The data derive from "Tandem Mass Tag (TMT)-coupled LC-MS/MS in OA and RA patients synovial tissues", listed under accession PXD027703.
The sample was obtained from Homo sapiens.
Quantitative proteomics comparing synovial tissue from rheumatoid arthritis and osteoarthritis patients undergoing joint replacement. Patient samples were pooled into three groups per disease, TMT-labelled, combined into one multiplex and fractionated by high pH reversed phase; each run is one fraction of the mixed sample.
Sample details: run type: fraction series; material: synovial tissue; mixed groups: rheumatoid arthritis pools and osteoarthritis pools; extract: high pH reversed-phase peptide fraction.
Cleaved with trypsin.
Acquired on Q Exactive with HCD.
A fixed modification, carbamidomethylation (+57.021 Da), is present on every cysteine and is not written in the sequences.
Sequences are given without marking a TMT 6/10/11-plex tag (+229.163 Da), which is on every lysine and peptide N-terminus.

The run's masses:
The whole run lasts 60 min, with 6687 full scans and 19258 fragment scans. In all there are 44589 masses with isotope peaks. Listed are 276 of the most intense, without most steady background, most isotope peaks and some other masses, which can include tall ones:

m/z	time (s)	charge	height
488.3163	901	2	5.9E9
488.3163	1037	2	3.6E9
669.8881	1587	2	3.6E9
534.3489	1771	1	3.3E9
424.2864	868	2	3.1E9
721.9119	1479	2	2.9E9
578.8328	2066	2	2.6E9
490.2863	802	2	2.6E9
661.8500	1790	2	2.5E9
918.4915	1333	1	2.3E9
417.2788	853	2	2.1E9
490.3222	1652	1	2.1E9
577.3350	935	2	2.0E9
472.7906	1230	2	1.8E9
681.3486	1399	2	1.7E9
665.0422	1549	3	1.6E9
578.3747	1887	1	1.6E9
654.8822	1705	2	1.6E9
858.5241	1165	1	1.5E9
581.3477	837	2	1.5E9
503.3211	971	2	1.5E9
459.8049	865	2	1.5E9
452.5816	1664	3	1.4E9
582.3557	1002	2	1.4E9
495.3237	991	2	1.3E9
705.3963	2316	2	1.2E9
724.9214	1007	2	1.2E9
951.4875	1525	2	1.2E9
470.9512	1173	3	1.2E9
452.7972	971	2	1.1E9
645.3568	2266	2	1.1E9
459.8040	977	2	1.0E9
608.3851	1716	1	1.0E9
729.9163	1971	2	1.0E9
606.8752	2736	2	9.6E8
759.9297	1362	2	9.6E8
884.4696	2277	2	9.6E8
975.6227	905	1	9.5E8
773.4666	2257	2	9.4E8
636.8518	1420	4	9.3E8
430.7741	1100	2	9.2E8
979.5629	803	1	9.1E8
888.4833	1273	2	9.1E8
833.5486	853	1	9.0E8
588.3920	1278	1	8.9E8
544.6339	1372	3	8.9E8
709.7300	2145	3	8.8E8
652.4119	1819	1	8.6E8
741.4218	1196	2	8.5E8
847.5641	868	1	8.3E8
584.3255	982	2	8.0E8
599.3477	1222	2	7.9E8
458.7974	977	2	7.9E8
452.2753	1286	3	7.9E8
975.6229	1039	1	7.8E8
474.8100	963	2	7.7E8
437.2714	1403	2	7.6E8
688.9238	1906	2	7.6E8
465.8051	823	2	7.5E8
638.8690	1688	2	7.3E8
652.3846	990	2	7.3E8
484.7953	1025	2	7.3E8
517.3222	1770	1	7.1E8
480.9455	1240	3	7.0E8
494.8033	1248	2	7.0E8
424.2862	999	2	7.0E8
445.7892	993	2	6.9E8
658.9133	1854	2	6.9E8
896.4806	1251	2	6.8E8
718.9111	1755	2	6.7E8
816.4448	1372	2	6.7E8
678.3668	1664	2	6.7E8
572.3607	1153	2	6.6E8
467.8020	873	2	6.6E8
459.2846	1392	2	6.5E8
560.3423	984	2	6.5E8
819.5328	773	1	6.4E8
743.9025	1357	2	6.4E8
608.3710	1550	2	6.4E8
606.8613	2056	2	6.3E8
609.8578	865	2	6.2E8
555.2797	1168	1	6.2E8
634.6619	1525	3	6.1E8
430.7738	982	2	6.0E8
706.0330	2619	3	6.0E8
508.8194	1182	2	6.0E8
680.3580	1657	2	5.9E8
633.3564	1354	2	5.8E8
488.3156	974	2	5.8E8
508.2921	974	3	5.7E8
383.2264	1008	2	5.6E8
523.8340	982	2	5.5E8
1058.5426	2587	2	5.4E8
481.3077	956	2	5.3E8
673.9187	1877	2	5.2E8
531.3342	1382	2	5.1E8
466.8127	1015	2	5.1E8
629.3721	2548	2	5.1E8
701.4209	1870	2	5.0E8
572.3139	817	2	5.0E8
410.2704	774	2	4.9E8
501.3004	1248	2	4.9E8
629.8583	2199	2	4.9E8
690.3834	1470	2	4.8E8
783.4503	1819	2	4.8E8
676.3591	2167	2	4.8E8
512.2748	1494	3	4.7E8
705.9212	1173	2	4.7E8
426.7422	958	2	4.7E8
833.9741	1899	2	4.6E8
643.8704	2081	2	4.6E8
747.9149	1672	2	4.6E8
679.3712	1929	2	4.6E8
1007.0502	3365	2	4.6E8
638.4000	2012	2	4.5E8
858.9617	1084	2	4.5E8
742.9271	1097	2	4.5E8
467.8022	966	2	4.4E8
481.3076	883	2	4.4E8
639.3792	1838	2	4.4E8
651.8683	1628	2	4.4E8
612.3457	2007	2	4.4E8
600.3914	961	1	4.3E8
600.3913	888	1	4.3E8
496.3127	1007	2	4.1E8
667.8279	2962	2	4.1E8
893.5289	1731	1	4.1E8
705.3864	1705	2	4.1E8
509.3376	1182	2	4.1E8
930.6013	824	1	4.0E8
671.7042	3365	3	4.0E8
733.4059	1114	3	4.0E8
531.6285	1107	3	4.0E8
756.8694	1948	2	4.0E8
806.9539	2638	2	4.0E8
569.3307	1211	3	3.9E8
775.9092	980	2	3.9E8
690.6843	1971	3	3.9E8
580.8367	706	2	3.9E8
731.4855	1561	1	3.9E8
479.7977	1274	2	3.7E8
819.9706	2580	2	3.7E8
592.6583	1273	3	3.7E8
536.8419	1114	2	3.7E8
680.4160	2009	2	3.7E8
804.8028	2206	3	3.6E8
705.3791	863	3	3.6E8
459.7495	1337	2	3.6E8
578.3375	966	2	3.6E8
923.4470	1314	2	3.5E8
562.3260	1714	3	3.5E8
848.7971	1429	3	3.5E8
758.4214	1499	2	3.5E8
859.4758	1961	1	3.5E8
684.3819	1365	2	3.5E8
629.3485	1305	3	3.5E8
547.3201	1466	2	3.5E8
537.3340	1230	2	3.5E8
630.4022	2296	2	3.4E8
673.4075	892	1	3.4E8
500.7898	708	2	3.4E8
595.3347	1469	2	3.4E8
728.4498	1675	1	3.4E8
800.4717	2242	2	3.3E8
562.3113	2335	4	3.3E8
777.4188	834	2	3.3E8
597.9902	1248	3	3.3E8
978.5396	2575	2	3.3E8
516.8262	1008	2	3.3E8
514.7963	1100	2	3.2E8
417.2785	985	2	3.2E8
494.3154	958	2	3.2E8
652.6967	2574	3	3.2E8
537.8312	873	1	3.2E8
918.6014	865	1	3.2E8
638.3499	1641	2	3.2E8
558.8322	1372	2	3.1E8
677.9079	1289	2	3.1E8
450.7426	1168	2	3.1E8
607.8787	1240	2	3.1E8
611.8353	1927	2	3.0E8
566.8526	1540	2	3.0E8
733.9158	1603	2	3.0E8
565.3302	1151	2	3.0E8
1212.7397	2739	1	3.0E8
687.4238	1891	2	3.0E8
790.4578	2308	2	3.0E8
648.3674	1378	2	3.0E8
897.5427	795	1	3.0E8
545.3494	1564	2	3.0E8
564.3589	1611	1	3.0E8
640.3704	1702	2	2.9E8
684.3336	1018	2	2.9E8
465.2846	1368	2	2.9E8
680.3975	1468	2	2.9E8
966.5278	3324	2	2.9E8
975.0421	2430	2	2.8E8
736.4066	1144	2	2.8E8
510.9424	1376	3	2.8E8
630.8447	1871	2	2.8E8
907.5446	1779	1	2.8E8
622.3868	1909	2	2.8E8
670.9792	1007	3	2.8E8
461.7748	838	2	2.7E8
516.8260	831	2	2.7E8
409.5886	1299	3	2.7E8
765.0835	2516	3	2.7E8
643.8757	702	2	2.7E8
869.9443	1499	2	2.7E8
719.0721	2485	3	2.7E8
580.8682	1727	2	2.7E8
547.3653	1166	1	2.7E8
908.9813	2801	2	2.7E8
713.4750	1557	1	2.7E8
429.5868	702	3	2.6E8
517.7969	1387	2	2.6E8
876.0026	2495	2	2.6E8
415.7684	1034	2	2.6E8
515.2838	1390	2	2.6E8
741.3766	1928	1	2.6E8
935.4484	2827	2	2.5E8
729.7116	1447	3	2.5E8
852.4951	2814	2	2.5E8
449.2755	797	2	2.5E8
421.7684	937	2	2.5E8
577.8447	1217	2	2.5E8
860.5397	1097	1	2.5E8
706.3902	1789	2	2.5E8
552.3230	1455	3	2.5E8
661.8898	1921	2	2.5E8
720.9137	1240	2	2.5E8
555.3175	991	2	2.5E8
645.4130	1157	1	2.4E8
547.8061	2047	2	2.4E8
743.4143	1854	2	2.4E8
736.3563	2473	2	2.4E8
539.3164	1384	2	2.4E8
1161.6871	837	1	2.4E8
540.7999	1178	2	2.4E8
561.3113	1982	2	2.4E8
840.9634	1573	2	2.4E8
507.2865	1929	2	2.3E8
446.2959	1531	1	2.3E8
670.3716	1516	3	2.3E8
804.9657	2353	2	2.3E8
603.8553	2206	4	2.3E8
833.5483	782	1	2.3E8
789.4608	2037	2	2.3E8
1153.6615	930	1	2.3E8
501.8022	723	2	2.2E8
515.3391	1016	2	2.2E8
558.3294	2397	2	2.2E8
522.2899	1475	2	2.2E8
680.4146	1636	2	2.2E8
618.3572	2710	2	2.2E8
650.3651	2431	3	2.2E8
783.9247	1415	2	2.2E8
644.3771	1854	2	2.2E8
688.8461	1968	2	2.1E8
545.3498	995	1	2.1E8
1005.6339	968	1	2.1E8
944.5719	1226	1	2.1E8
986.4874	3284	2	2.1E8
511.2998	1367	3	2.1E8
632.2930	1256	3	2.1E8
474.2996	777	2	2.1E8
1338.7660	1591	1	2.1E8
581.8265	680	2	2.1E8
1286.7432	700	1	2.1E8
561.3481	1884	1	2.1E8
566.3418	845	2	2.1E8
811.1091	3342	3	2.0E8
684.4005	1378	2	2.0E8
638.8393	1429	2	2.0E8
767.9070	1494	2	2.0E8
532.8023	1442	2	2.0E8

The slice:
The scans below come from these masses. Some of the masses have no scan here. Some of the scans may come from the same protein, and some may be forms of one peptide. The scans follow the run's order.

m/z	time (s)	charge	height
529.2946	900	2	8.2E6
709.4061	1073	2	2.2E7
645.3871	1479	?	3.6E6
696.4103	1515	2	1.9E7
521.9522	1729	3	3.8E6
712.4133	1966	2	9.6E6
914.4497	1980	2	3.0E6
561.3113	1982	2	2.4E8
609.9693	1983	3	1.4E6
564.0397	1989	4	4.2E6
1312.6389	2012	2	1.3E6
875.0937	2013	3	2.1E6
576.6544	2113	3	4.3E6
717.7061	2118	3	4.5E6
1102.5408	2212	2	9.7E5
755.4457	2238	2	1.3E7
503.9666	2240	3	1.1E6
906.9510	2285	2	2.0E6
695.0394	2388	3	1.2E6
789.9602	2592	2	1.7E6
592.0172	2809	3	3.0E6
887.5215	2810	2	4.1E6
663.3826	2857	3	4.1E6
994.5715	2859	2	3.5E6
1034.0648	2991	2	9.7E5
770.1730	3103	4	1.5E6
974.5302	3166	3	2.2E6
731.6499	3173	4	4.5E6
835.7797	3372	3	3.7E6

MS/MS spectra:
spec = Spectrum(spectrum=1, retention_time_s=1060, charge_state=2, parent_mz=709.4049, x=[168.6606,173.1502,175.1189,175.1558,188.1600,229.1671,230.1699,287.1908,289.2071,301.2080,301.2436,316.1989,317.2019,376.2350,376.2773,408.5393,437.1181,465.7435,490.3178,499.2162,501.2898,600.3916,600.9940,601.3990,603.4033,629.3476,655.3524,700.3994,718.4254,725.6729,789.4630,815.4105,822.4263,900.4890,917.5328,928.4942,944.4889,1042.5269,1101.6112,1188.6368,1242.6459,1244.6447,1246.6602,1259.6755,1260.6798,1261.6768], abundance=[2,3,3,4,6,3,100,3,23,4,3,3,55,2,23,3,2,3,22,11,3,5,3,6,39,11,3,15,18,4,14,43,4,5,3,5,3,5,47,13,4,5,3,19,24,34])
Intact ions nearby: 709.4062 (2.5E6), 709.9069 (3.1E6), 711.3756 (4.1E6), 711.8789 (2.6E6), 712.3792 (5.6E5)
Possible sequences: {"SPSQADINK": "confident, 99%"}
Identified fragments: 230.1699 -> whole tag; 289.2071 -> a(1); 317.2019 -> b(1); 376.2773 -> y(1); 490.3178 -> y(2); 499.2162 -> int PSQAD; 501.2898 -> b(3); 603.4033 -> y(3); 629.3476 -> b(4); 700.3994 -> precursor-18(2+); 718.4254 -> y(4); 789.4630 -> y(5); 815.4105 -> b(6); 900.4890 -> y(6)-17; 917.5328 -> y(6); 928.4942 -> b(7); 1042.5269 -> b(8); 1101.6112 -> y(8)

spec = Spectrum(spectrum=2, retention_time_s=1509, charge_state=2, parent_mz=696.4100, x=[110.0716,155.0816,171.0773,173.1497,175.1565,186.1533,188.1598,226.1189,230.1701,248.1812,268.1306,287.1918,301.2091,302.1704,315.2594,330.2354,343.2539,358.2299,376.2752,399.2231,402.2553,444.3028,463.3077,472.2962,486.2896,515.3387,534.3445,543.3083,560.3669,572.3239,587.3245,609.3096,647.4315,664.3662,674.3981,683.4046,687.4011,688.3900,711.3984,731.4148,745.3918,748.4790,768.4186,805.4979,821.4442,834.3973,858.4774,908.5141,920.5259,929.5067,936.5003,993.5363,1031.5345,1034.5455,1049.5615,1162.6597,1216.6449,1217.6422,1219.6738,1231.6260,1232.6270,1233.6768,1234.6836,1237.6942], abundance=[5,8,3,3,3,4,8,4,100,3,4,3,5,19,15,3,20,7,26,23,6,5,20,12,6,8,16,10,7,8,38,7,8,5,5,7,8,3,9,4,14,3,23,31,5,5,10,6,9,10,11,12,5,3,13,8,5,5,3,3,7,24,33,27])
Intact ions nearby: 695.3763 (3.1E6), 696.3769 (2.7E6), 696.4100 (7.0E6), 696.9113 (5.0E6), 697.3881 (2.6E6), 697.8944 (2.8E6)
Possible sequences: {"IEDGTLASK": "confident, 99%"}
Identified fragments: 230.1701 -> whole tag; 315.2594 -> a(1); 343.2539 -> b(1); 376.2752 -> y(1); 444.3028 -> a(2); 463.3077 -> y(2); 472.2962 -> b(2); 534.3445 -> y(3); 587.3245 -> b(3); 647.4315 -> y(4); 687.4011 -> precursor-18(2+); 745.3918 -> b(5); 748.4790 -> y(5); 805.4979 -> y(6); 858.4774 -> b(6); 920.5259 -> y(7); 929.5067 -> b(7); 1049.5615 -> y(8)

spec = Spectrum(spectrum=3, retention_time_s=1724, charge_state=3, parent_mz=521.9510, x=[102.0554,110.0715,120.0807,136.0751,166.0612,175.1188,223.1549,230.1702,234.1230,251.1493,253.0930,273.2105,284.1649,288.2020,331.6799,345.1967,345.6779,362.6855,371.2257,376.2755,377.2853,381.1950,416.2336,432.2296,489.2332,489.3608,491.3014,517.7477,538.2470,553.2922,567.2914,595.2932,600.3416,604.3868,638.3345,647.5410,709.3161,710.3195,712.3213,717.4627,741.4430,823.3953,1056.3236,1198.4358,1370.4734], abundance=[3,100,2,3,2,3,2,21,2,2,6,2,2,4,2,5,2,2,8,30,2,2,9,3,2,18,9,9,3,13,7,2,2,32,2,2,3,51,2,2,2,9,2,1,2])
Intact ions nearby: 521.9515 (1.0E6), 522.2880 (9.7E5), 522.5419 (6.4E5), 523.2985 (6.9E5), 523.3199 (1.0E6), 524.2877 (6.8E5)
Possible sequences: {"DSYDLHDLK": "confident, 99%"}
Identified fragments: 110.0715 -> Imm-H; 136.0751 -> Imm-Y; 223.1549 -> int LH-28; 230.1702 -> whole tag; 251.1493 -> int LH; 253.0930 -> int HD; 345.1967 -> b(1); 371.2257 -> y(4)(2+); 376.2755 -> y(1); 432.2296 -> b(2); 489.3608 -> y(2); 538.2470 -> b(7)(2+); 567.2914 -> a(3); 595.2932 -> b(3); 604.3868 -> y(3); 710.3195 -> b(4); 741.4430 -> y(4); 823.3953 -> b(5)

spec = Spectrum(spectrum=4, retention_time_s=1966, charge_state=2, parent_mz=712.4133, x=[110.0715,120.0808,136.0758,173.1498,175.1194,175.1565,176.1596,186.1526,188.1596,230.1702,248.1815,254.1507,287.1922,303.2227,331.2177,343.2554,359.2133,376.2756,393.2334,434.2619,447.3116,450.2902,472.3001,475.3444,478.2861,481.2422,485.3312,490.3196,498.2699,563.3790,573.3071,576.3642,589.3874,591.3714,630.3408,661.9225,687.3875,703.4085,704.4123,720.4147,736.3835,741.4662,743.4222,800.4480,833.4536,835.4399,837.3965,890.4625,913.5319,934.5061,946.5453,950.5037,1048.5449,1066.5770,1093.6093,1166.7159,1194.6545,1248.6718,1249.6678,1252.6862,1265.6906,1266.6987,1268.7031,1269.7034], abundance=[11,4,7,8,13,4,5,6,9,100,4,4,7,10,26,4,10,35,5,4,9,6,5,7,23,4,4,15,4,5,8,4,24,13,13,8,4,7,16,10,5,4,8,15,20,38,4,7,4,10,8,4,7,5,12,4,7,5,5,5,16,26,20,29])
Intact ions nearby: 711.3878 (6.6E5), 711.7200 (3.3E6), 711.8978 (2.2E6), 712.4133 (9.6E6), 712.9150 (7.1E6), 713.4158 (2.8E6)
Possible sequences: {"TFIEDVNK": "confident, 99%"}
Identified fragments: 120.0808 -> Imm-F; 230.1702 -> whole tag; 303.2227 -> a(1); 331.2177 -> b(1); 376.2756 -> y(1); 450.2902 -> a(2); 478.2861 -> b(2); 490.3196 -> y(2); 563.3790 -> a(3); 589.3874 -> y(3); 591.3714 -> b(3); 687.3875 -> y(4)-17; 703.4085 -> precursor-18(2+); 704.4123 -> y(4); 720.4147 -> b(4); 833.4536 -> y(5); 835.4399 -> b(5); 934.5061 -> b(6); 946.5453 -> y(6); 1048.5449 -> b(7); 1093.6093 -> y(7)

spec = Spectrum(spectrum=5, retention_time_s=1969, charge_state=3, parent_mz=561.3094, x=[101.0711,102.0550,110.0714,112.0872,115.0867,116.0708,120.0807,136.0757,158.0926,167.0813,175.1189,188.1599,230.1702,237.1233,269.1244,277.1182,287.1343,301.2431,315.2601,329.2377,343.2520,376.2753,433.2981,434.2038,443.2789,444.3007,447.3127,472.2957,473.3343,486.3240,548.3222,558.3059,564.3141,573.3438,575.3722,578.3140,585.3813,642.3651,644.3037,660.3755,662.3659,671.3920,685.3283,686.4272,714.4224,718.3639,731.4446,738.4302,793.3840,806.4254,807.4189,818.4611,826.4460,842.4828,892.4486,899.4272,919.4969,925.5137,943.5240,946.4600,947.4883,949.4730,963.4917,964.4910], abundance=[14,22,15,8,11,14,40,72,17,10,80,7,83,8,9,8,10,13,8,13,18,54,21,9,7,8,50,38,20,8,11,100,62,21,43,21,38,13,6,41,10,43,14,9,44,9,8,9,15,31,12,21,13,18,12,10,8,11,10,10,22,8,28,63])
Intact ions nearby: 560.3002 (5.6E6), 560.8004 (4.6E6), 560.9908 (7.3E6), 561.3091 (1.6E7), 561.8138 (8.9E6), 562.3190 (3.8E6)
Possible sequences: {"YNALDLTNN[Deamidated]GK": "leaning, 75%"}
Identified fragments: 136.0757 -> Imm-Y; 230.1702 -> whole tag; 376.2753 -> y(1); 433.2981 -> y(2); 548.3222 -> y(3); 578.3140 -> b(3); 662.3659 -> y(4); 806.4254 -> b(5); 919.4969 -> b(6)

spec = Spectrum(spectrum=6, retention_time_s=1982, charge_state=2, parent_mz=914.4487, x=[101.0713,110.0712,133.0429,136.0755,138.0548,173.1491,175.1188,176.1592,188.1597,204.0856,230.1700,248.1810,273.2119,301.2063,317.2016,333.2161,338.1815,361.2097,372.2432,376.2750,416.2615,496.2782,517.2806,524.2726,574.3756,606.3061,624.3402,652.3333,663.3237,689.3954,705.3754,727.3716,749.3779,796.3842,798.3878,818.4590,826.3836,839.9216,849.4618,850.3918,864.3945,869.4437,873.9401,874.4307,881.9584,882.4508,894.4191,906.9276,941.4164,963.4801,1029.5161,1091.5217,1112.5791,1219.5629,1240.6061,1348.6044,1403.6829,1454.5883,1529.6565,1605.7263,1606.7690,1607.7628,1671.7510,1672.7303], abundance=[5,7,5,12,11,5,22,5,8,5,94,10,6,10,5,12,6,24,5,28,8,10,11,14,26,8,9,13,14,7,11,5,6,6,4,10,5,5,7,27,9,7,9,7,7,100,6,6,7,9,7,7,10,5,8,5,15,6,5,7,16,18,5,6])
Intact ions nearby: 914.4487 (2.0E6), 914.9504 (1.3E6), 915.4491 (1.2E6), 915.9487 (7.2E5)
Possible sequences: {"MYQM[Oxidation]DIQQELQR": "confident, 99%"}
Identified fragments: 101.0713 -> Imm-Q; 136.0755 -> Imm-Y; 175.1188 -> y(1); 230.1700 -> whole tag; 333.2161 -> a(1); 361.2097 -> b(1); 416.2615 -> y(3); 496.2782 -> a(2); 524.2726 -> b(2); 624.3402 -> a(3); 652.3333 -> b(3); 850.3918 -> b(5)-64; 882.4508 -> precursor-64(2+); 963.4801 -> b(6)-64; 1403.6829 -> y(11)-64

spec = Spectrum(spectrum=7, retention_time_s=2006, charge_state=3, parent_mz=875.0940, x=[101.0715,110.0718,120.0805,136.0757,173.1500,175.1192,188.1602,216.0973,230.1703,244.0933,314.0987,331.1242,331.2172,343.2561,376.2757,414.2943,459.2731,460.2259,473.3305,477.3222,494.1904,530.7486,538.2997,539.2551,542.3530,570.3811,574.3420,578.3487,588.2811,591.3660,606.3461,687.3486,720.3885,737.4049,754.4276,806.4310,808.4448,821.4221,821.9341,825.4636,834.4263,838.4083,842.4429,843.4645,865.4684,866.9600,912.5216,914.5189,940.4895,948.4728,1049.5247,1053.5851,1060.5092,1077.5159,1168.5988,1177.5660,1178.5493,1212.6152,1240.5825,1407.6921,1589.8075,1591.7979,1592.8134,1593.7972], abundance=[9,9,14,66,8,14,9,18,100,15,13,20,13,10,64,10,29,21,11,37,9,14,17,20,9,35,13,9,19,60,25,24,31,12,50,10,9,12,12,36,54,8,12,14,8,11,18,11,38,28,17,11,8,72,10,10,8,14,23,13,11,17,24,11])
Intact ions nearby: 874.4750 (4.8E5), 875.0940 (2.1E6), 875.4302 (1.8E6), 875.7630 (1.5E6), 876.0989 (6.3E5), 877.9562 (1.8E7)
Possible sequences: {"TQFNNNEYSQDLDAYNTK": "confident, 99%"}
Identified fragments: 101.0715 -> Imm-Q; 120.0805 -> Imm-F; 136.0757 -> Imm-Y; 216.0973 -> int SQ; 230.1703 -> whole tag; 244.0933 -> int NE; 331.1242 -> int SQD; 331.2172 -> b(1); 376.2757 -> y(1); 459.2731 -> b(2); 477.3222 -> y(2); 494.1904 -> int NEYS; 574.3420 -> y(3)-17; 578.3487 -> a(3); 591.3660 -> y(3); 606.3461 -> b(3); 720.3885 -> b(4); 737.4049 -> y(4)-17; 754.4276 -> y(4); 806.4310 -> a(5); 808.4448 -> y(5)-17; 825.4636 -> y(5); 834.4263 -> b(5); 838.4083 -> y(12)(2+); 940.4895 -> y(6); 948.4728 -> b(6); 1049.5247 -> a(7); 1053.5851 -> y(7); 1077.5159 -> b(7); 1168.5988 -> y(8); 1240.5825 -> b(8)

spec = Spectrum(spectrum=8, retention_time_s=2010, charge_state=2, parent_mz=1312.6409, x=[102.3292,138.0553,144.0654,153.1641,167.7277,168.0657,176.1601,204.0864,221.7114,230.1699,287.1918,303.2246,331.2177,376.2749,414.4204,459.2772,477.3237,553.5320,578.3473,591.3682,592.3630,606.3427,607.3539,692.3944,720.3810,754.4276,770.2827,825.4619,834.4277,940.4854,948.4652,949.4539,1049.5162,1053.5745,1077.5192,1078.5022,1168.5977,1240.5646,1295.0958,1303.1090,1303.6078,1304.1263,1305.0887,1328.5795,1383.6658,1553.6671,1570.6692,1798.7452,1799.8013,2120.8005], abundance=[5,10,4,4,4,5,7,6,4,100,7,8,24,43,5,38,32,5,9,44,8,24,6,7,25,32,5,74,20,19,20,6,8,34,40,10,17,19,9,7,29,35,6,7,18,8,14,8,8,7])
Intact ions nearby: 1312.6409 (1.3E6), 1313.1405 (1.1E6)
Possible sequences: {"TQFNNNEYSQDLDAYNTK isolated at M+1": "confident, 99%"}
Identified fragments: 230.1699 -> whole tag; 303.2246 -> a(1); 331.2177 -> b(1); 376.2749 -> y(1); 459.2772 -> b(2); 477.3237 -> y(2); 578.3473 -> a(3); 591.3682 -> y(3); 606.3427 -> b(3); 692.3944 -> a(4); 720.3810 -> b(4); 754.4276 -> y(4); 825.4619 -> y(5); 834.4277 -> b(5); 940.4854 -> y(6); 948.4652 -> b(6); 1049.5162 -> a(7); 1053.5745 -> y(7); 1077.5192 -> b(7); 1168.5977 -> y(8); 1240.5646 -> b(8); 1303.1090 -> precursor-18(2+); 1303.6078 -> precursor-17(2+); 1553.6671 -> b(11)-17; 1570.6692 -> b(11)

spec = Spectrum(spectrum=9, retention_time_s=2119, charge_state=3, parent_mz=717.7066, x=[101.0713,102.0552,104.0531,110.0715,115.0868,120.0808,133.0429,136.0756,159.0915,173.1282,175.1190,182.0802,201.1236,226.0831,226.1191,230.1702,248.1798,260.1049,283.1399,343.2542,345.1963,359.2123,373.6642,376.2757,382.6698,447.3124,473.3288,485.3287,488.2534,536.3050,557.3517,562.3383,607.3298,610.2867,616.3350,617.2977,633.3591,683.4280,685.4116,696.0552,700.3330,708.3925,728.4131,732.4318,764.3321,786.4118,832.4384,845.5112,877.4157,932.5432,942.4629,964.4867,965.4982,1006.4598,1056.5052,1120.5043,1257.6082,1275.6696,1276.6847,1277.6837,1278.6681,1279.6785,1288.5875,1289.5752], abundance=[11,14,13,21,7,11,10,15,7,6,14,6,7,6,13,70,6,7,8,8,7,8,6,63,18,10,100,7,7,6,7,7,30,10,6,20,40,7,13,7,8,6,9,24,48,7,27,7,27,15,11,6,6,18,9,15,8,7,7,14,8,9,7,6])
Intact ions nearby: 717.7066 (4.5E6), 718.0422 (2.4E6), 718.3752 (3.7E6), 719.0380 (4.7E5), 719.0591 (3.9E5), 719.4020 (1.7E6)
Possible sequences: {"EEEM[Oxidation]LENVSLVCPK": "confident, 99%"}
Identified fragments: 102.0552 -> Imm-E; 104.0531 -> Imm-M; 133.0429 -> Imm-C(cam); 173.1282 -> int SL-28; 201.1236 -> int SL; 230.1702 -> whole tag; 260.1049 -> int VC; 359.2123 -> b(1); 376.2757 -> y(1); 473.3288 -> y(2); 488.2534 -> b(2); 616.3350 -> y(3)-17; 617.2977 -> b(3); 633.3591 -> y(3); 700.3330 -> b(4)-64; 732.4318 -> y(4); 764.3321 -> b(4); 832.4384 -> y(12)(2+); 845.5112 -> y(5); 877.4157 -> b(5); 932.5432 -> y(6); 942.4629 -> b(6)-64; 1006.4598 -> b(6); 1056.5052 -> b(7)-64; 1120.5043 -> b(7); 1288.5875 -> b(9)-18; 1289.5752 -> b(9)-17

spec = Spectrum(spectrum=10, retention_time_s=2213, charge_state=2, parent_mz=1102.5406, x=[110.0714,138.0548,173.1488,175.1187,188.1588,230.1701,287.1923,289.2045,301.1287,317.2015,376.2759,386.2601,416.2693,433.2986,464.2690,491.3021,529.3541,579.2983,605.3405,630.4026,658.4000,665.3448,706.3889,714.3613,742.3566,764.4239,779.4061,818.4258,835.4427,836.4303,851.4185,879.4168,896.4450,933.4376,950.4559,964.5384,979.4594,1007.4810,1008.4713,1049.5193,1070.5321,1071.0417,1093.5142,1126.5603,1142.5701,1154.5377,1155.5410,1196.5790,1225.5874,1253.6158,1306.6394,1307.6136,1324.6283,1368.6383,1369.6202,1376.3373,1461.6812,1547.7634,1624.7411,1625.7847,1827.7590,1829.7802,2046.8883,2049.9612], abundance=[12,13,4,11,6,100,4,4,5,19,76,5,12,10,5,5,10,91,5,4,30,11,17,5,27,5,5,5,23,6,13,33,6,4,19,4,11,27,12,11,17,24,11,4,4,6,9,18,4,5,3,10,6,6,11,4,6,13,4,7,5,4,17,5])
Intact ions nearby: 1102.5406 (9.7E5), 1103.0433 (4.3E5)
Possible sequences: {"SFDYHQFVDETNDK isolated at M+1": "confident, 99%"}
Identified fragments: 110.0714 -> Imm-H; 230.1701 -> whole tag; 289.2045 -> a(1); 301.1287 -> int YH; 317.2015 -> b(1); 376.2759 -> y(1); 464.2690 -> b(2); 491.3021 -> y(2); 579.2983 -> b(3); 605.3405 -> y(3); 706.3889 -> y(4); 714.3613 -> a(4); 742.3566 -> b(4); 835.4427 -> y(5); 851.4185 -> a(5); 879.4168 -> b(5); 933.4376 -> y(6)-17; 950.4559 -> y(6); 1007.4810 -> b(6); 1049.5193 -> y(7); 1093.5142 -> precursor-17(2+); 1154.5377 -> b(7); 1155.5410 -> b(7) isotope; 1196.5790 -> y(8); 1253.6158 -> b(8); 1306.6394 -> y(9)-18; 1307.6136 -> y(9)-17; 1368.6383 -> b(9)

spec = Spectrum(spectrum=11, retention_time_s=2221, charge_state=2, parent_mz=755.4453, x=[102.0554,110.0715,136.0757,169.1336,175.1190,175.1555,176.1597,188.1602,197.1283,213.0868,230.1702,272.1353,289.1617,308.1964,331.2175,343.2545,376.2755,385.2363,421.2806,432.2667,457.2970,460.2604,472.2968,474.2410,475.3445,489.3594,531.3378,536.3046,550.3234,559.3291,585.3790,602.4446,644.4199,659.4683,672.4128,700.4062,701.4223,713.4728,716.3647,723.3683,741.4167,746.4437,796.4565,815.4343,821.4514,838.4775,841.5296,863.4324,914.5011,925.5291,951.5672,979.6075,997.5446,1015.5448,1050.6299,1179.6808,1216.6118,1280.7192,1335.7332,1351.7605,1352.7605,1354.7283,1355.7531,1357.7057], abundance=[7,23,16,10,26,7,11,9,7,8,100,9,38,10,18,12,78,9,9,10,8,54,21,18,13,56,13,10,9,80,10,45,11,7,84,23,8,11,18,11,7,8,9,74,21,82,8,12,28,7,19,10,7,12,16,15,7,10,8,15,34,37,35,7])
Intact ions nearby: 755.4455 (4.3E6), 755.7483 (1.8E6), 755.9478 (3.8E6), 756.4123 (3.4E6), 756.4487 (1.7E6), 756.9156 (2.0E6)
Possible sequences: {"TEVIPPLIENR": "confident, 99%"}
Identified fragments: 102.0554 -> Imm-E; 175.1190 -> y(1); 230.1702 -> whole tag; 272.1353 -> y(2)-17; 289.1617 -> y(2); 308.1964 -> int IPP; 331.2175 -> b(1); 421.2806 -> int IPPL; 432.2667 -> a(2); 460.2604 -> b(2); 531.3378 -> a(3); 550.3234 -> int PPLIE; 559.3291 -> b(3); 644.4199 -> a(4); 672.4128 -> b(4); 746.4437 -> precursor-18(2+); 821.4514 -> y(7)-17; 838.4775 -> y(7); 951.5672 -> y(8); 979.6075 -> b(7); 1050.6299 -> y(9); 1179.6808 -> y(10)

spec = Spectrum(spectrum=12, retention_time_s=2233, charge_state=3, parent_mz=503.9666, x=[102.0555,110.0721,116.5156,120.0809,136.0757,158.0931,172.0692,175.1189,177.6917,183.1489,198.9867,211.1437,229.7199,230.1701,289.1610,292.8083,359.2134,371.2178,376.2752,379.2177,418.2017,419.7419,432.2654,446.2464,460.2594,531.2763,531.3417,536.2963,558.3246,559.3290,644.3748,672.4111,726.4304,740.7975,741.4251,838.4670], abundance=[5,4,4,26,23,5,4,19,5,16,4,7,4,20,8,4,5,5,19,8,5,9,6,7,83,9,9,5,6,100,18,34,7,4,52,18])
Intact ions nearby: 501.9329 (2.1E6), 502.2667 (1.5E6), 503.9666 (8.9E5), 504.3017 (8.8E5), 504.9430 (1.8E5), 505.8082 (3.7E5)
The same neutral mass as scan 11, at another charge and at about the same time. Recurring here: scan 11's b(2), b(3), b(4), y(1), y(2) and y(7).
Possible sequences: {"TEVIPPLIENR": "confident, 99%"}
Identified fragments: 102.0555 -> Imm-E; 158.0931 -> y(1)-17; 175.1189 -> y(1); 183.1489 -> int IP-28; 211.1437 -> int IP; 230.1701 -> whole tag; 289.1610 -> y(2); 371.2178 -> y(6)(2+); 418.2017 -> y(3); 419.7419 -> y(7)(2+); 432.2654 -> a(2); 460.2594 -> b(2); 559.3290 -> b(3); 644.3748 -> y(5); 672.4111 -> b(4); 741.4251 -> y(6); 838.4670 -> y(7)

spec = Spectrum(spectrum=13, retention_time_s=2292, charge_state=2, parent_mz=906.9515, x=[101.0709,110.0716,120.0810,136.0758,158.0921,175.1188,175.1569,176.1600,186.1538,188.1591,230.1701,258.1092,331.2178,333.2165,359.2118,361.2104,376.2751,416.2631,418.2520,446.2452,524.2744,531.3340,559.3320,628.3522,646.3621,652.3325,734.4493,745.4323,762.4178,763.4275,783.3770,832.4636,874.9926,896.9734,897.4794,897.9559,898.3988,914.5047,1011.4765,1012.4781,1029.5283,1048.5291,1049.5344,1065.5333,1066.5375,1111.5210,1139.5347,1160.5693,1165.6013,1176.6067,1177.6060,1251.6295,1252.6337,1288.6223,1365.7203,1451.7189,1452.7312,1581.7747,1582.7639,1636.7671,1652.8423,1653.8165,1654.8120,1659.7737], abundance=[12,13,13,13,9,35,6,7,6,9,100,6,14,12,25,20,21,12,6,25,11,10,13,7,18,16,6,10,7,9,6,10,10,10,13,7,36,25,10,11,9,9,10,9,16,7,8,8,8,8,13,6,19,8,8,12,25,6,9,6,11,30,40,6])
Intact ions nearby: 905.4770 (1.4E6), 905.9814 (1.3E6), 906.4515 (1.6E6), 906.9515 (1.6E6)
Possible sequences: {"MYQMDIQQELQR isolated at M+1": "confident, 99%"}
Identified fragments: 101.0709 -> Imm-Q; 136.0758 -> Imm-Y; 158.0921 -> y(1)-17; 175.1188 -> y(1); 230.1701 -> whole tag; 333.2165 -> a(1); 361.2104 -> b(1); 416.2631 -> y(3); 524.2744 -> b(2); 652.3325 -> b(3); 783.3770 -> b(4); 897.4794 -> y(7)-17; 898.3988 -> b(5); 914.5047 -> y(7); 1011.4765 -> b(6); 1012.4781 -> b(6) isotope; 1029.5283 -> y(8); 1139.5347 -> b(7); 1160.5693 -> y(9); 1288.6223 -> y(10)

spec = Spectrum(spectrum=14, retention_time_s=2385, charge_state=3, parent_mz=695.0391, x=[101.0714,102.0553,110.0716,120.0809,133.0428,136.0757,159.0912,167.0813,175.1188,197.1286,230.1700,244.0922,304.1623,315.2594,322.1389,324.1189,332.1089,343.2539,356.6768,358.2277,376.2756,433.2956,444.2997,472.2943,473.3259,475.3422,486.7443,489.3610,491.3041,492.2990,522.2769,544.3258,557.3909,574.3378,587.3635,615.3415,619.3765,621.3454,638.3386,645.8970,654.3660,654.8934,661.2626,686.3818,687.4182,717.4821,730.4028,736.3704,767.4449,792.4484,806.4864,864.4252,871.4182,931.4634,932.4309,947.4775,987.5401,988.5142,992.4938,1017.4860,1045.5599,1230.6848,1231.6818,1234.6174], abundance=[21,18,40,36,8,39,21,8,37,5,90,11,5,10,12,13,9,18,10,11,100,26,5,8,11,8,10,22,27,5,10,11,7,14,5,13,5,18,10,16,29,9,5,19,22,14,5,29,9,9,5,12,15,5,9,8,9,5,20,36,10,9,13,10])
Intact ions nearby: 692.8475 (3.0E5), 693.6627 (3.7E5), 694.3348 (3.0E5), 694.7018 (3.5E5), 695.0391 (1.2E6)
Possible sequences: {"YEVDQQIQVLM[Oxidation]DK": "fairly confident, 90%"}
Identified fragments: 101.0714 -> Imm-Q; 102.0553 -> Imm-E; 136.0757 -> Imm-Y; 230.1700 -> whole tag; 376.2756 -> y(1); 491.3041 -> y(2); 522.2769 -> b(2); 574.3378 -> y(3)-64; 621.3454 -> b(3); 638.3386 -> y(3); 736.3704 -> b(4); 864.4252 -> b(5); 992.4938 -> b(6)

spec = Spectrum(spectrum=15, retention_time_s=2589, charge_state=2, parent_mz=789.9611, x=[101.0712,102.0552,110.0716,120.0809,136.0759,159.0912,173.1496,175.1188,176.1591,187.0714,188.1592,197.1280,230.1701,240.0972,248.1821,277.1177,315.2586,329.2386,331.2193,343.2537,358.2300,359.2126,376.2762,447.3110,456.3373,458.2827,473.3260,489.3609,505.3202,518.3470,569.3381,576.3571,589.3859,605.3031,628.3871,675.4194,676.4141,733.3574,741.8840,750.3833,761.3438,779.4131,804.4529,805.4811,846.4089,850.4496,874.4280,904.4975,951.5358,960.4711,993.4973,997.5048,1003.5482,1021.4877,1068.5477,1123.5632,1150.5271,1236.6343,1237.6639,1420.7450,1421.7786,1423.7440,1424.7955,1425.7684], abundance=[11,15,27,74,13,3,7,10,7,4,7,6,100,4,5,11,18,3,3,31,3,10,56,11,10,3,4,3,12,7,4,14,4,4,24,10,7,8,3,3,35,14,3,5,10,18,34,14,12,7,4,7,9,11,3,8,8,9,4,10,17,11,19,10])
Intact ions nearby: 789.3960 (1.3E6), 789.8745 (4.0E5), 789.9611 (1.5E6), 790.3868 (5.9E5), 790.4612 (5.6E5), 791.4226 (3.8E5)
Possible sequences: {"LIGDFEVAEK": "confident, 99%"}
Identified fragments: 102.0552 -> Imm-E; 120.0809 -> Imm-F; 230.1701 -> whole tag; 315.2586 -> a(1); 343.2537 -> b(1); 376.2762 -> y(1); 456.3373 -> b(2); 505.3202 -> y(2); 576.3571 -> y(3); 628.3871 -> b(4); 675.4194 -> y(4); 804.4529 -> y(5); 904.4975 -> b(6); 951.5358 -> y(6); 1003.5482 -> b(7); 1123.5632 -> y(8)

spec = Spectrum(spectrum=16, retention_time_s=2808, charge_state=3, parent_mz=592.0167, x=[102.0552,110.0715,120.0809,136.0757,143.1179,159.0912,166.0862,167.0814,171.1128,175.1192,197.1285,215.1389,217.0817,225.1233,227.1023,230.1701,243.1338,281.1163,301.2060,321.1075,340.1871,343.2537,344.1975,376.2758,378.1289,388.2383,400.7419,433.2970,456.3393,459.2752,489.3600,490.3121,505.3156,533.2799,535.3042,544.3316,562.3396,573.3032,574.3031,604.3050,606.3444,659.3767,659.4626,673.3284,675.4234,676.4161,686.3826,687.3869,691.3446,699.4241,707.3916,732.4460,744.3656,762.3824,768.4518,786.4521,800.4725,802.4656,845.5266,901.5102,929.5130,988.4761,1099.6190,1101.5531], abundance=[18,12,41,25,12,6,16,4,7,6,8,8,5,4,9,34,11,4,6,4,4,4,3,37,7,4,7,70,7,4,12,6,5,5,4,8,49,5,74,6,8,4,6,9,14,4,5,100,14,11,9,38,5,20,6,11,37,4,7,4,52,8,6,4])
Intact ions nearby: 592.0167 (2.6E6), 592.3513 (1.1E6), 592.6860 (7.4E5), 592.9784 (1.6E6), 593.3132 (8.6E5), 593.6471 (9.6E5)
Possible sequences: {"ASADLIEIGLEGK": "confident, 99%"}
Identified fragments: 102.0552 -> Imm-E; 143.1179 -> int IG-28; 171.1128 -> int IG; 215.1389 -> int IE-28; 225.1233 -> int IE-18; 230.1701 -> whole tag; 243.1338 -> int IE; 301.2060 -> b(1); 376.2758 -> y(1); 388.2383 -> b(2); 433.2970 -> y(2); 459.2752 -> b(3); 544.3316 -> y(8)(2+); 562.3396 -> y(3); 574.3031 -> b(4); 675.4234 -> y(4); 687.3869 -> b(5); 732.4460 -> y(5); 800.4725 -> b(6); 845.5266 -> y(6); 929.5130 -> b(7); 1099.6190 -> b(9)

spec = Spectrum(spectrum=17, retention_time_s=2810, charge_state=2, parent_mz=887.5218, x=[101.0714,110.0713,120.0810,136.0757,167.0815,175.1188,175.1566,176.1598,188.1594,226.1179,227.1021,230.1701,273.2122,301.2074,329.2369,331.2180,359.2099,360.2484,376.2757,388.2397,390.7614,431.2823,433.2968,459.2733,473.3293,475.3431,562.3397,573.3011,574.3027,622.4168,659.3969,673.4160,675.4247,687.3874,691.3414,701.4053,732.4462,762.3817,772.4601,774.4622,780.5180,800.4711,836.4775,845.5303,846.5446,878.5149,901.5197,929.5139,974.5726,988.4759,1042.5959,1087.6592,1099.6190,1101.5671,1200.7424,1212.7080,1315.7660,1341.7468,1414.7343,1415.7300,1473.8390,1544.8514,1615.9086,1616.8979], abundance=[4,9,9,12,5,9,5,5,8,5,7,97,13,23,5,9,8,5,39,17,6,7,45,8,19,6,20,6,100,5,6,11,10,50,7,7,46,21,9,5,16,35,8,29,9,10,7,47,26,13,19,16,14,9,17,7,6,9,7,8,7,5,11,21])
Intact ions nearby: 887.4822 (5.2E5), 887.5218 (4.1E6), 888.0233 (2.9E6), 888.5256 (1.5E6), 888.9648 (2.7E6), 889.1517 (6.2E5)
Same neutral mass as scan 16, in a different charge state and at about the same time. Recurring here: scan 16's b(7), b(9), y(1), y(2), y(3), y(4), y(5) and y(6).
Possible sequences: {"ASADLIEIGLEGK": "confident, 99%"}
Identified fragments: 230.1701 -> whole tag; 273.2122 -> a(1); 301.2074 -> b(1); 360.2484 -> a(2); 376.2757 -> y(1); 388.2397 -> b(2); 431.2823 -> a(3); 433.2968 -> y(2); 459.2733 -> b(3); 562.3397 -> y(3); 574.3027 -> b(4); 659.3969 -> a(5); 675.4247 -> y(4); 687.3874 -> b(5); 732.4462 -> y(5); 800.4711 -> b(6); 845.5303 -> y(6); 878.5149 -> precursor-18(2+); 901.5197 -> a(7); 929.5139 -> b(7); 974.5726 -> y(7); 1042.5959 -> b(8); 1087.6592 -> y(8); 1099.6190 -> b(9); 1200.7424 -> y(9); 1212.7080 -> b(10); 1315.7660 -> y(10); 1341.7468 -> b(11); 1473.8390 -> y(12)

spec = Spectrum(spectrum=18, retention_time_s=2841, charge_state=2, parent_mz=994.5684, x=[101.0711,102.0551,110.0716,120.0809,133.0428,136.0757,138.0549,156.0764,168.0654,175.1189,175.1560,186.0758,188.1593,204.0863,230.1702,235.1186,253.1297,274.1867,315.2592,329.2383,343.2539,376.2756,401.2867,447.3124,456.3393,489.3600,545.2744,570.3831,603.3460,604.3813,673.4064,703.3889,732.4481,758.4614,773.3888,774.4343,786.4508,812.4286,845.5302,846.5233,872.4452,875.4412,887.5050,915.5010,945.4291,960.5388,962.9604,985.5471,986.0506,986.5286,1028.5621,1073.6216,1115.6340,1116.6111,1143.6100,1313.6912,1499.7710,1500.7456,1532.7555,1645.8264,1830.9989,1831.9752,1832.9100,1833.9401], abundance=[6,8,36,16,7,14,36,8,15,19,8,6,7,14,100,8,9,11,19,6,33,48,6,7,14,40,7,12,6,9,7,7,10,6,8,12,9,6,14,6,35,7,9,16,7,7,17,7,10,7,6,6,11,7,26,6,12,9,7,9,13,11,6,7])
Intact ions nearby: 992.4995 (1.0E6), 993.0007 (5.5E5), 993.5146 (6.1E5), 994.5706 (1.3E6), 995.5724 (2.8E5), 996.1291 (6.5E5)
Possible sequences: {"ILNSEELDIQDLK": "confident, 99%"}
Identified fragments: 101.0711 -> Imm-Q; 102.0551 -> Imm-E; 230.1702 -> whole tag; 315.2592 -> a(1); 343.2539 -> b(1); 376.2756 -> y(1); 456.3393 -> b(2); 489.3600 -> y(2); 570.3831 -> b(3); 604.3813 -> y(3); 732.4481 -> y(4); 758.4614 -> a(5); 786.4508 -> b(5); 845.5302 -> y(5); 887.5050 -> a(6); 915.5010 -> b(6); 960.5388 -> y(6); 985.5471 -> precursor-18(2+); 986.0506 -> precursor-17(2+); 1028.5621 -> b(7); 1073.6216 -> y(7); 1143.6100 -> b(8); 1313.6912 -> y(9)-18; 1499.7710 -> b(11)

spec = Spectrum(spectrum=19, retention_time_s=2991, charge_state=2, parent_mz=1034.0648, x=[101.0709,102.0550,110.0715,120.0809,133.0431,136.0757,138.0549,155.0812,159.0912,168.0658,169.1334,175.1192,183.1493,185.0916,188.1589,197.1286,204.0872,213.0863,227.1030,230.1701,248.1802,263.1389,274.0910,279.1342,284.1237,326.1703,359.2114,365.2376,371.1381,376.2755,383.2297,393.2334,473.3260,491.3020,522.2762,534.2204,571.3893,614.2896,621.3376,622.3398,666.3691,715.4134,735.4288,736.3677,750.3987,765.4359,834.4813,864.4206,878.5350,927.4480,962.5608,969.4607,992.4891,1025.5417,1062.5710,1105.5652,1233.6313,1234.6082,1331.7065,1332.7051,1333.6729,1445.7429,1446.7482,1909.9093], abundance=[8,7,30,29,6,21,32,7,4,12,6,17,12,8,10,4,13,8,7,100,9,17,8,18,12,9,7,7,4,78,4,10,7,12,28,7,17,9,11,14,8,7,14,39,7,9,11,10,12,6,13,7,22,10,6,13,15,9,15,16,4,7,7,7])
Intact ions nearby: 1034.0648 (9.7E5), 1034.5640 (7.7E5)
Compared with scan 14, this peptide measures about 15.98 Da lighter. Recurring here: that scan's b(2), b(3), b(4), b(5), b(6), y(1) and y(2).
Possible sequences: {"YEVDQQIQVLMDK": "confident, 99%"}
Identified fragments: 101.0709 -> Imm-Q; 102.0550 -> Imm-E; 136.0757 -> Imm-Y; 230.1701 -> whole tag; 365.2376 -> a(1); 376.2755 -> y(1); 393.2334 -> b(1); 491.3020 -> y(2); 522.2762 -> b(2); 621.3376 -> b(3); 622.3398 -> y(3); 666.3691 -> y(9)(2+); 735.4288 -> y(4); 736.3677 -> b(4); 834.4813 -> y(5); 864.4206 -> b(5); 962.5608 -> y(6); 992.4891 -> b(6); 1025.5417 -> precursor-17(2+); 1105.5652 -> b(7); 1233.6313 -> b(8); 1332.7051 -> b(9)

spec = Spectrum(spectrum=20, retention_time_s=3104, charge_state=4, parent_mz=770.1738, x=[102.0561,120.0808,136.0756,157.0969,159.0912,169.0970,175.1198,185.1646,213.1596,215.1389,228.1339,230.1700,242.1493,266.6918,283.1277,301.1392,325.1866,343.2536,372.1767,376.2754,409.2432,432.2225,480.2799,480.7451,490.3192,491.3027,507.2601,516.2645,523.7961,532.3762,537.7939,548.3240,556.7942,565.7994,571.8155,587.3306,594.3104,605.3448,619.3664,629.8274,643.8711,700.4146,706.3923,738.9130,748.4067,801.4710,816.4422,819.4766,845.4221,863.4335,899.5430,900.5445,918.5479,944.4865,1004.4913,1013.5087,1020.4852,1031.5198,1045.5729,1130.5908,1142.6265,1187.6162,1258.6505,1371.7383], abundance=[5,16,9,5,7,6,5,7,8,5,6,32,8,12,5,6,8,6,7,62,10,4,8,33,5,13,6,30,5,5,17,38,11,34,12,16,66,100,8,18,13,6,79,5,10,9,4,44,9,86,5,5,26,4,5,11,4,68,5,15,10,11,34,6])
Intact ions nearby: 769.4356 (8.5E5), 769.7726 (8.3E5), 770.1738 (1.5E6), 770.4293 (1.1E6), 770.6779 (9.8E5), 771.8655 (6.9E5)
Possible sequences: {"DKDQEVLLQTFLDDASPGDKR": "fairly confident, 90%"}
Identified fragments: 102.0561 -> Imm-E; 120.0808 -> Imm-F; 175.1198 -> y(1); 230.1700 -> whole tag; 266.6918 -> y(2)(2+); 409.2432 -> b(3)(2+); 480.2799 -> y(7)(2+); 532.3762 -> y(2); 537.7939 -> b(5)(2+); 587.3306 -> b(6)(2+); 643.8711 -> b(7)(2+); 700.4146 -> b(8)(2+); 801.4710 -> y(5); 1130.5908 -> b(16)-17(2+); 1187.6162 -> b(17)(2+)

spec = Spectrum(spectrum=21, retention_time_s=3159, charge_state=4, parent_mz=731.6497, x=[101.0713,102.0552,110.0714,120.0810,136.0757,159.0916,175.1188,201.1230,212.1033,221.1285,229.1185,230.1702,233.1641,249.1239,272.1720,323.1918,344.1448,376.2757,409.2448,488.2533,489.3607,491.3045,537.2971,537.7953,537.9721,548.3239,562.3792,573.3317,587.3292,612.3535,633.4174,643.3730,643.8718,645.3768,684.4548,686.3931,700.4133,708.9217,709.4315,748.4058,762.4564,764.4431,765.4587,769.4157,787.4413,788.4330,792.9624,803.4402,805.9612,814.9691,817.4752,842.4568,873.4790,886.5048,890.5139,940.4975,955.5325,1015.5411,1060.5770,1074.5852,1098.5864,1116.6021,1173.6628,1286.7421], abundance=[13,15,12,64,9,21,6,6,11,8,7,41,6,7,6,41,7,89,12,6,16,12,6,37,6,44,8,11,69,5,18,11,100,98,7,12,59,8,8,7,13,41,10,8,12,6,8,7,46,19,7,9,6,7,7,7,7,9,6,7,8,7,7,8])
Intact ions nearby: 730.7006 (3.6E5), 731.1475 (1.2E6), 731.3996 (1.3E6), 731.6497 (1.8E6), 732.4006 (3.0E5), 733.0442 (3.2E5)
Possible sequences: {"DKDQEVLLQTFLDDASPGDK isolated at M+2": "confident, 99%"}
Identified fragments: 101.0713 -> Imm-Q; 102.0552 -> Imm-E; 120.0810 -> Imm-F; 201.1230 -> int EV-28; 221.1285 -> int TF-28; 229.1185 -> int EV; 230.1702 -> whole tag; 249.1239 -> int TF; 323.1918 -> y(4)(2+); 344.1448 -> int LDD; 376.2757 -> y(1); 409.2448 -> b(3)(2+); 491.3045 -> y(2); 537.7953 -> b(5)(2+); 548.3239 -> y(3); 587.3292 -> b(6)(2+); 643.8718 -> b(7)(2+); 645.3768 -> y(4); 700.4133 -> b(8)(2+); 764.4431 -> b(9)(2+); 803.4402 -> y(6); 805.9612 -> b(10)-18(2+); 814.9691 -> b(10)(2+); 817.4752 -> b(3); 1074.5852 -> b(5); 1286.7421 -> b(7)

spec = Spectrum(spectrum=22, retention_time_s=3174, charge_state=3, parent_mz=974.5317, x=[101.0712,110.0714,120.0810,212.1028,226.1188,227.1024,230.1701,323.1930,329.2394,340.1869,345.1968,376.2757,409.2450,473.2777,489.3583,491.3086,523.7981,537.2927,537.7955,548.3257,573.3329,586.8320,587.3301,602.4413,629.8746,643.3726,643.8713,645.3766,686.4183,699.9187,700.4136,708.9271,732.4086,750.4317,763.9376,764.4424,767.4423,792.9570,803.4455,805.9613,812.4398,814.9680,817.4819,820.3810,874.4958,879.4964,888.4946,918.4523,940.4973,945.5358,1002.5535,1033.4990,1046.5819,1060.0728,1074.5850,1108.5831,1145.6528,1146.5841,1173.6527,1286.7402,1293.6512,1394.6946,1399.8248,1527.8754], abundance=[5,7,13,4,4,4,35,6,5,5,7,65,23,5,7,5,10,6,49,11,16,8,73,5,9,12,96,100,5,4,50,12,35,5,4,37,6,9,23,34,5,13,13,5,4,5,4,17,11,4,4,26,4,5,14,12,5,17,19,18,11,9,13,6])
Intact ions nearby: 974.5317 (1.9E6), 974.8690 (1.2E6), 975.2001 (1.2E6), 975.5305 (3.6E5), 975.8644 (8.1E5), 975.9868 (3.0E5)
Relative to scan 20, this peptide measures about 156.09 Da lighter. Recurring here: scan 20's b(3)(2+), b(5)(2+), b(6)(2+), b(7)(2+) and b(8)(2+). Shifted by that mass: that scan's y(2) to 376.2757 (y(1) here), y(5) to 645.3766 (y(4) here).
Possible sequences: {"DKDQEVLLQTFLDDASPGDK": "confident, 99%"}
Identified fragments: 101.0712 -> Imm-Q; 120.0810 -> Imm-F; 230.1701 -> whole tag; 323.1930 -> y(4)(2+); 345.1968 -> b(1); 376.2757 -> y(1); 409.2450 -> b(3)(2+); 473.2777 -> b(4)(2+); 537.7955 -> b(5)(2+); 548.3257 -> y(3); 587.3301 -> b(6)(2+); 643.8713 -> b(7)(2+); 645.3766 -> y(4); 700.4136 -> b(8)(2+); 732.4086 -> y(5); 764.4424 -> b(9)(2+); 803.4455 -> y(6); 805.9613 -> b(10)-18(2+); 814.9680 -> b(10)(2+); 817.4819 -> b(3); 879.4964 -> b(11)-18(2+); 888.4946 -> b(11)(2+); 945.5358 -> b(4); 1002.5535 -> b(13)(2+); 1033.4990 -> y(8); 1046.5819 -> a(5); 1060.0728 -> b(14)(2+); 1074.5850 -> b(5); 1145.6528 -> a(6); 1146.5841 -> y(9); 1173.6527 -> b(6); 1286.7402 -> b(7); 1293.6512 -> y(10); 1394.6946 -> y(11); 1399.8248 -> b(8); 1527.8754 -> b(9)

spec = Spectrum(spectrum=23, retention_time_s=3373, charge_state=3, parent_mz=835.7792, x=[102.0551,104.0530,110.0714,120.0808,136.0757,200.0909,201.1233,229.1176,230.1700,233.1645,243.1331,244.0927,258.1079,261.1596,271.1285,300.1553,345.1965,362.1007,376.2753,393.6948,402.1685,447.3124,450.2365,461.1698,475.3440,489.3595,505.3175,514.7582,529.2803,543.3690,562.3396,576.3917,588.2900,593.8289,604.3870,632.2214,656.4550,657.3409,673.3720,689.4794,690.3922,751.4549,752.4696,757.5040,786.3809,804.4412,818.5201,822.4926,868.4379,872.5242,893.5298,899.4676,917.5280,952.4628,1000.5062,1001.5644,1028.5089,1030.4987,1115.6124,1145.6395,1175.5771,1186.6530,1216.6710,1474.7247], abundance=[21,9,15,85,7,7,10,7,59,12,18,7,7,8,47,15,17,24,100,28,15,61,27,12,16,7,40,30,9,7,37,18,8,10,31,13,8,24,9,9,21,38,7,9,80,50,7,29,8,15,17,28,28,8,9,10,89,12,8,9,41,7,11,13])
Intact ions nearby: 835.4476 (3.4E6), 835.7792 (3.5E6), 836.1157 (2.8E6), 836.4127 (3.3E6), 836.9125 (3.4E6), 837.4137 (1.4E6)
Possible sequences: no peptide assigned
Some peaks fit a peptide that may have been co-isolated: LISLTDENALSGNEELTVK/3 at m/z 835.47, with 376.2753 -> y(1); 475.3440 -> y(2); 543.3690 -> b(3); 576.3917 -> y(3); 656.4550 -> b(4); 689.4794 -> y(4); 757.5040 -> b(5); 818.5201 -> y(5); 872.5242 -> b(6); 1115.6124 -> b(8); 1186.6530 -> b(9)

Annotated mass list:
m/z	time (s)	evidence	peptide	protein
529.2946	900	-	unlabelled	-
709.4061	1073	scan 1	SPSQADINK	APOB
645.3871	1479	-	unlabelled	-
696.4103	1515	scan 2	IEDGTLASK	APOB
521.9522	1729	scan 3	DSYDLHDLK	APOB
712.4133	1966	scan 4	TFIEDVNK	APOB
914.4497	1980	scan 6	MYQM[Oxidation]DIQQELQR	APOB
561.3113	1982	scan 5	YNALDLTNN[Deamidated]GK (uncertain)	APOB, if the peptide is right
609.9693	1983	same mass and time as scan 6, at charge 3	MYQM[Oxidation]DIQQELQR	APOB
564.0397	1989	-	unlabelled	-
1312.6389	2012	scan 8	TQFNNNEYSQDLDAYNTK isolated at M+1	APOB
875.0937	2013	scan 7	TQFNNNEYSQDLDAYNTK	APOB
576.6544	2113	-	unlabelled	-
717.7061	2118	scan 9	EEEM[Oxidation]LENVSLVCPK	APOB
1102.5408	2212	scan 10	SFDYHQFVDETNDK isolated at M+1	APOB
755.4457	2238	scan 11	TEVIPPLIENR	APOB
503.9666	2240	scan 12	TEVIPPLIENR	APOB
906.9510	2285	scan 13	MYQMDIQQELQR isolated at M+1	APOB
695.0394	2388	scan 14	YEVDQQIQVLM[Oxidation]DK	APOB
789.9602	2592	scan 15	LIGDFEVAEK	APOB
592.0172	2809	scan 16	ASADLIEIGLEGK	APOB
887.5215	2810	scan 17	ASADLIEIGLEGK	APOB
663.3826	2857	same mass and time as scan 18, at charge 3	ILNSEELDIQDLK	APOB
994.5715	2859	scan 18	ILNSEELDIQDLK	APOB
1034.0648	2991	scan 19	YEVDQQIQVLMDK	APOB
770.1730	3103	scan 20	DKDQEVLLQTFLDDASPGDKR	APOB
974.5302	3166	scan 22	DKDQEVLLQTFLDDASPGDK	APOB
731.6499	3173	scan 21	DKDQEVLLQTFLDDASPGDK isolated at M+2	APOB
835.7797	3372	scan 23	unlabelled	-

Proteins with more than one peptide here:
- Scans 1, 2, 3, 4, 6, 7, 8, 9, 10, 11, 12, 13, 14, 15, 16, 17, 18, 19, 20, 21 and 22: 15 peptides of Apolipoprotein B-100 (APOB, P04114). These scans cover residues 28-41, 538-558, 568-576, 600-612, 683-695, 950-960, 1985-2002, 2187-2195, 2324-2333, 2348-2360, 2411-2418, 2429-2442, 2523-2534 and 3936-3944 of its 4563 residues. Scan 5 may belong here too.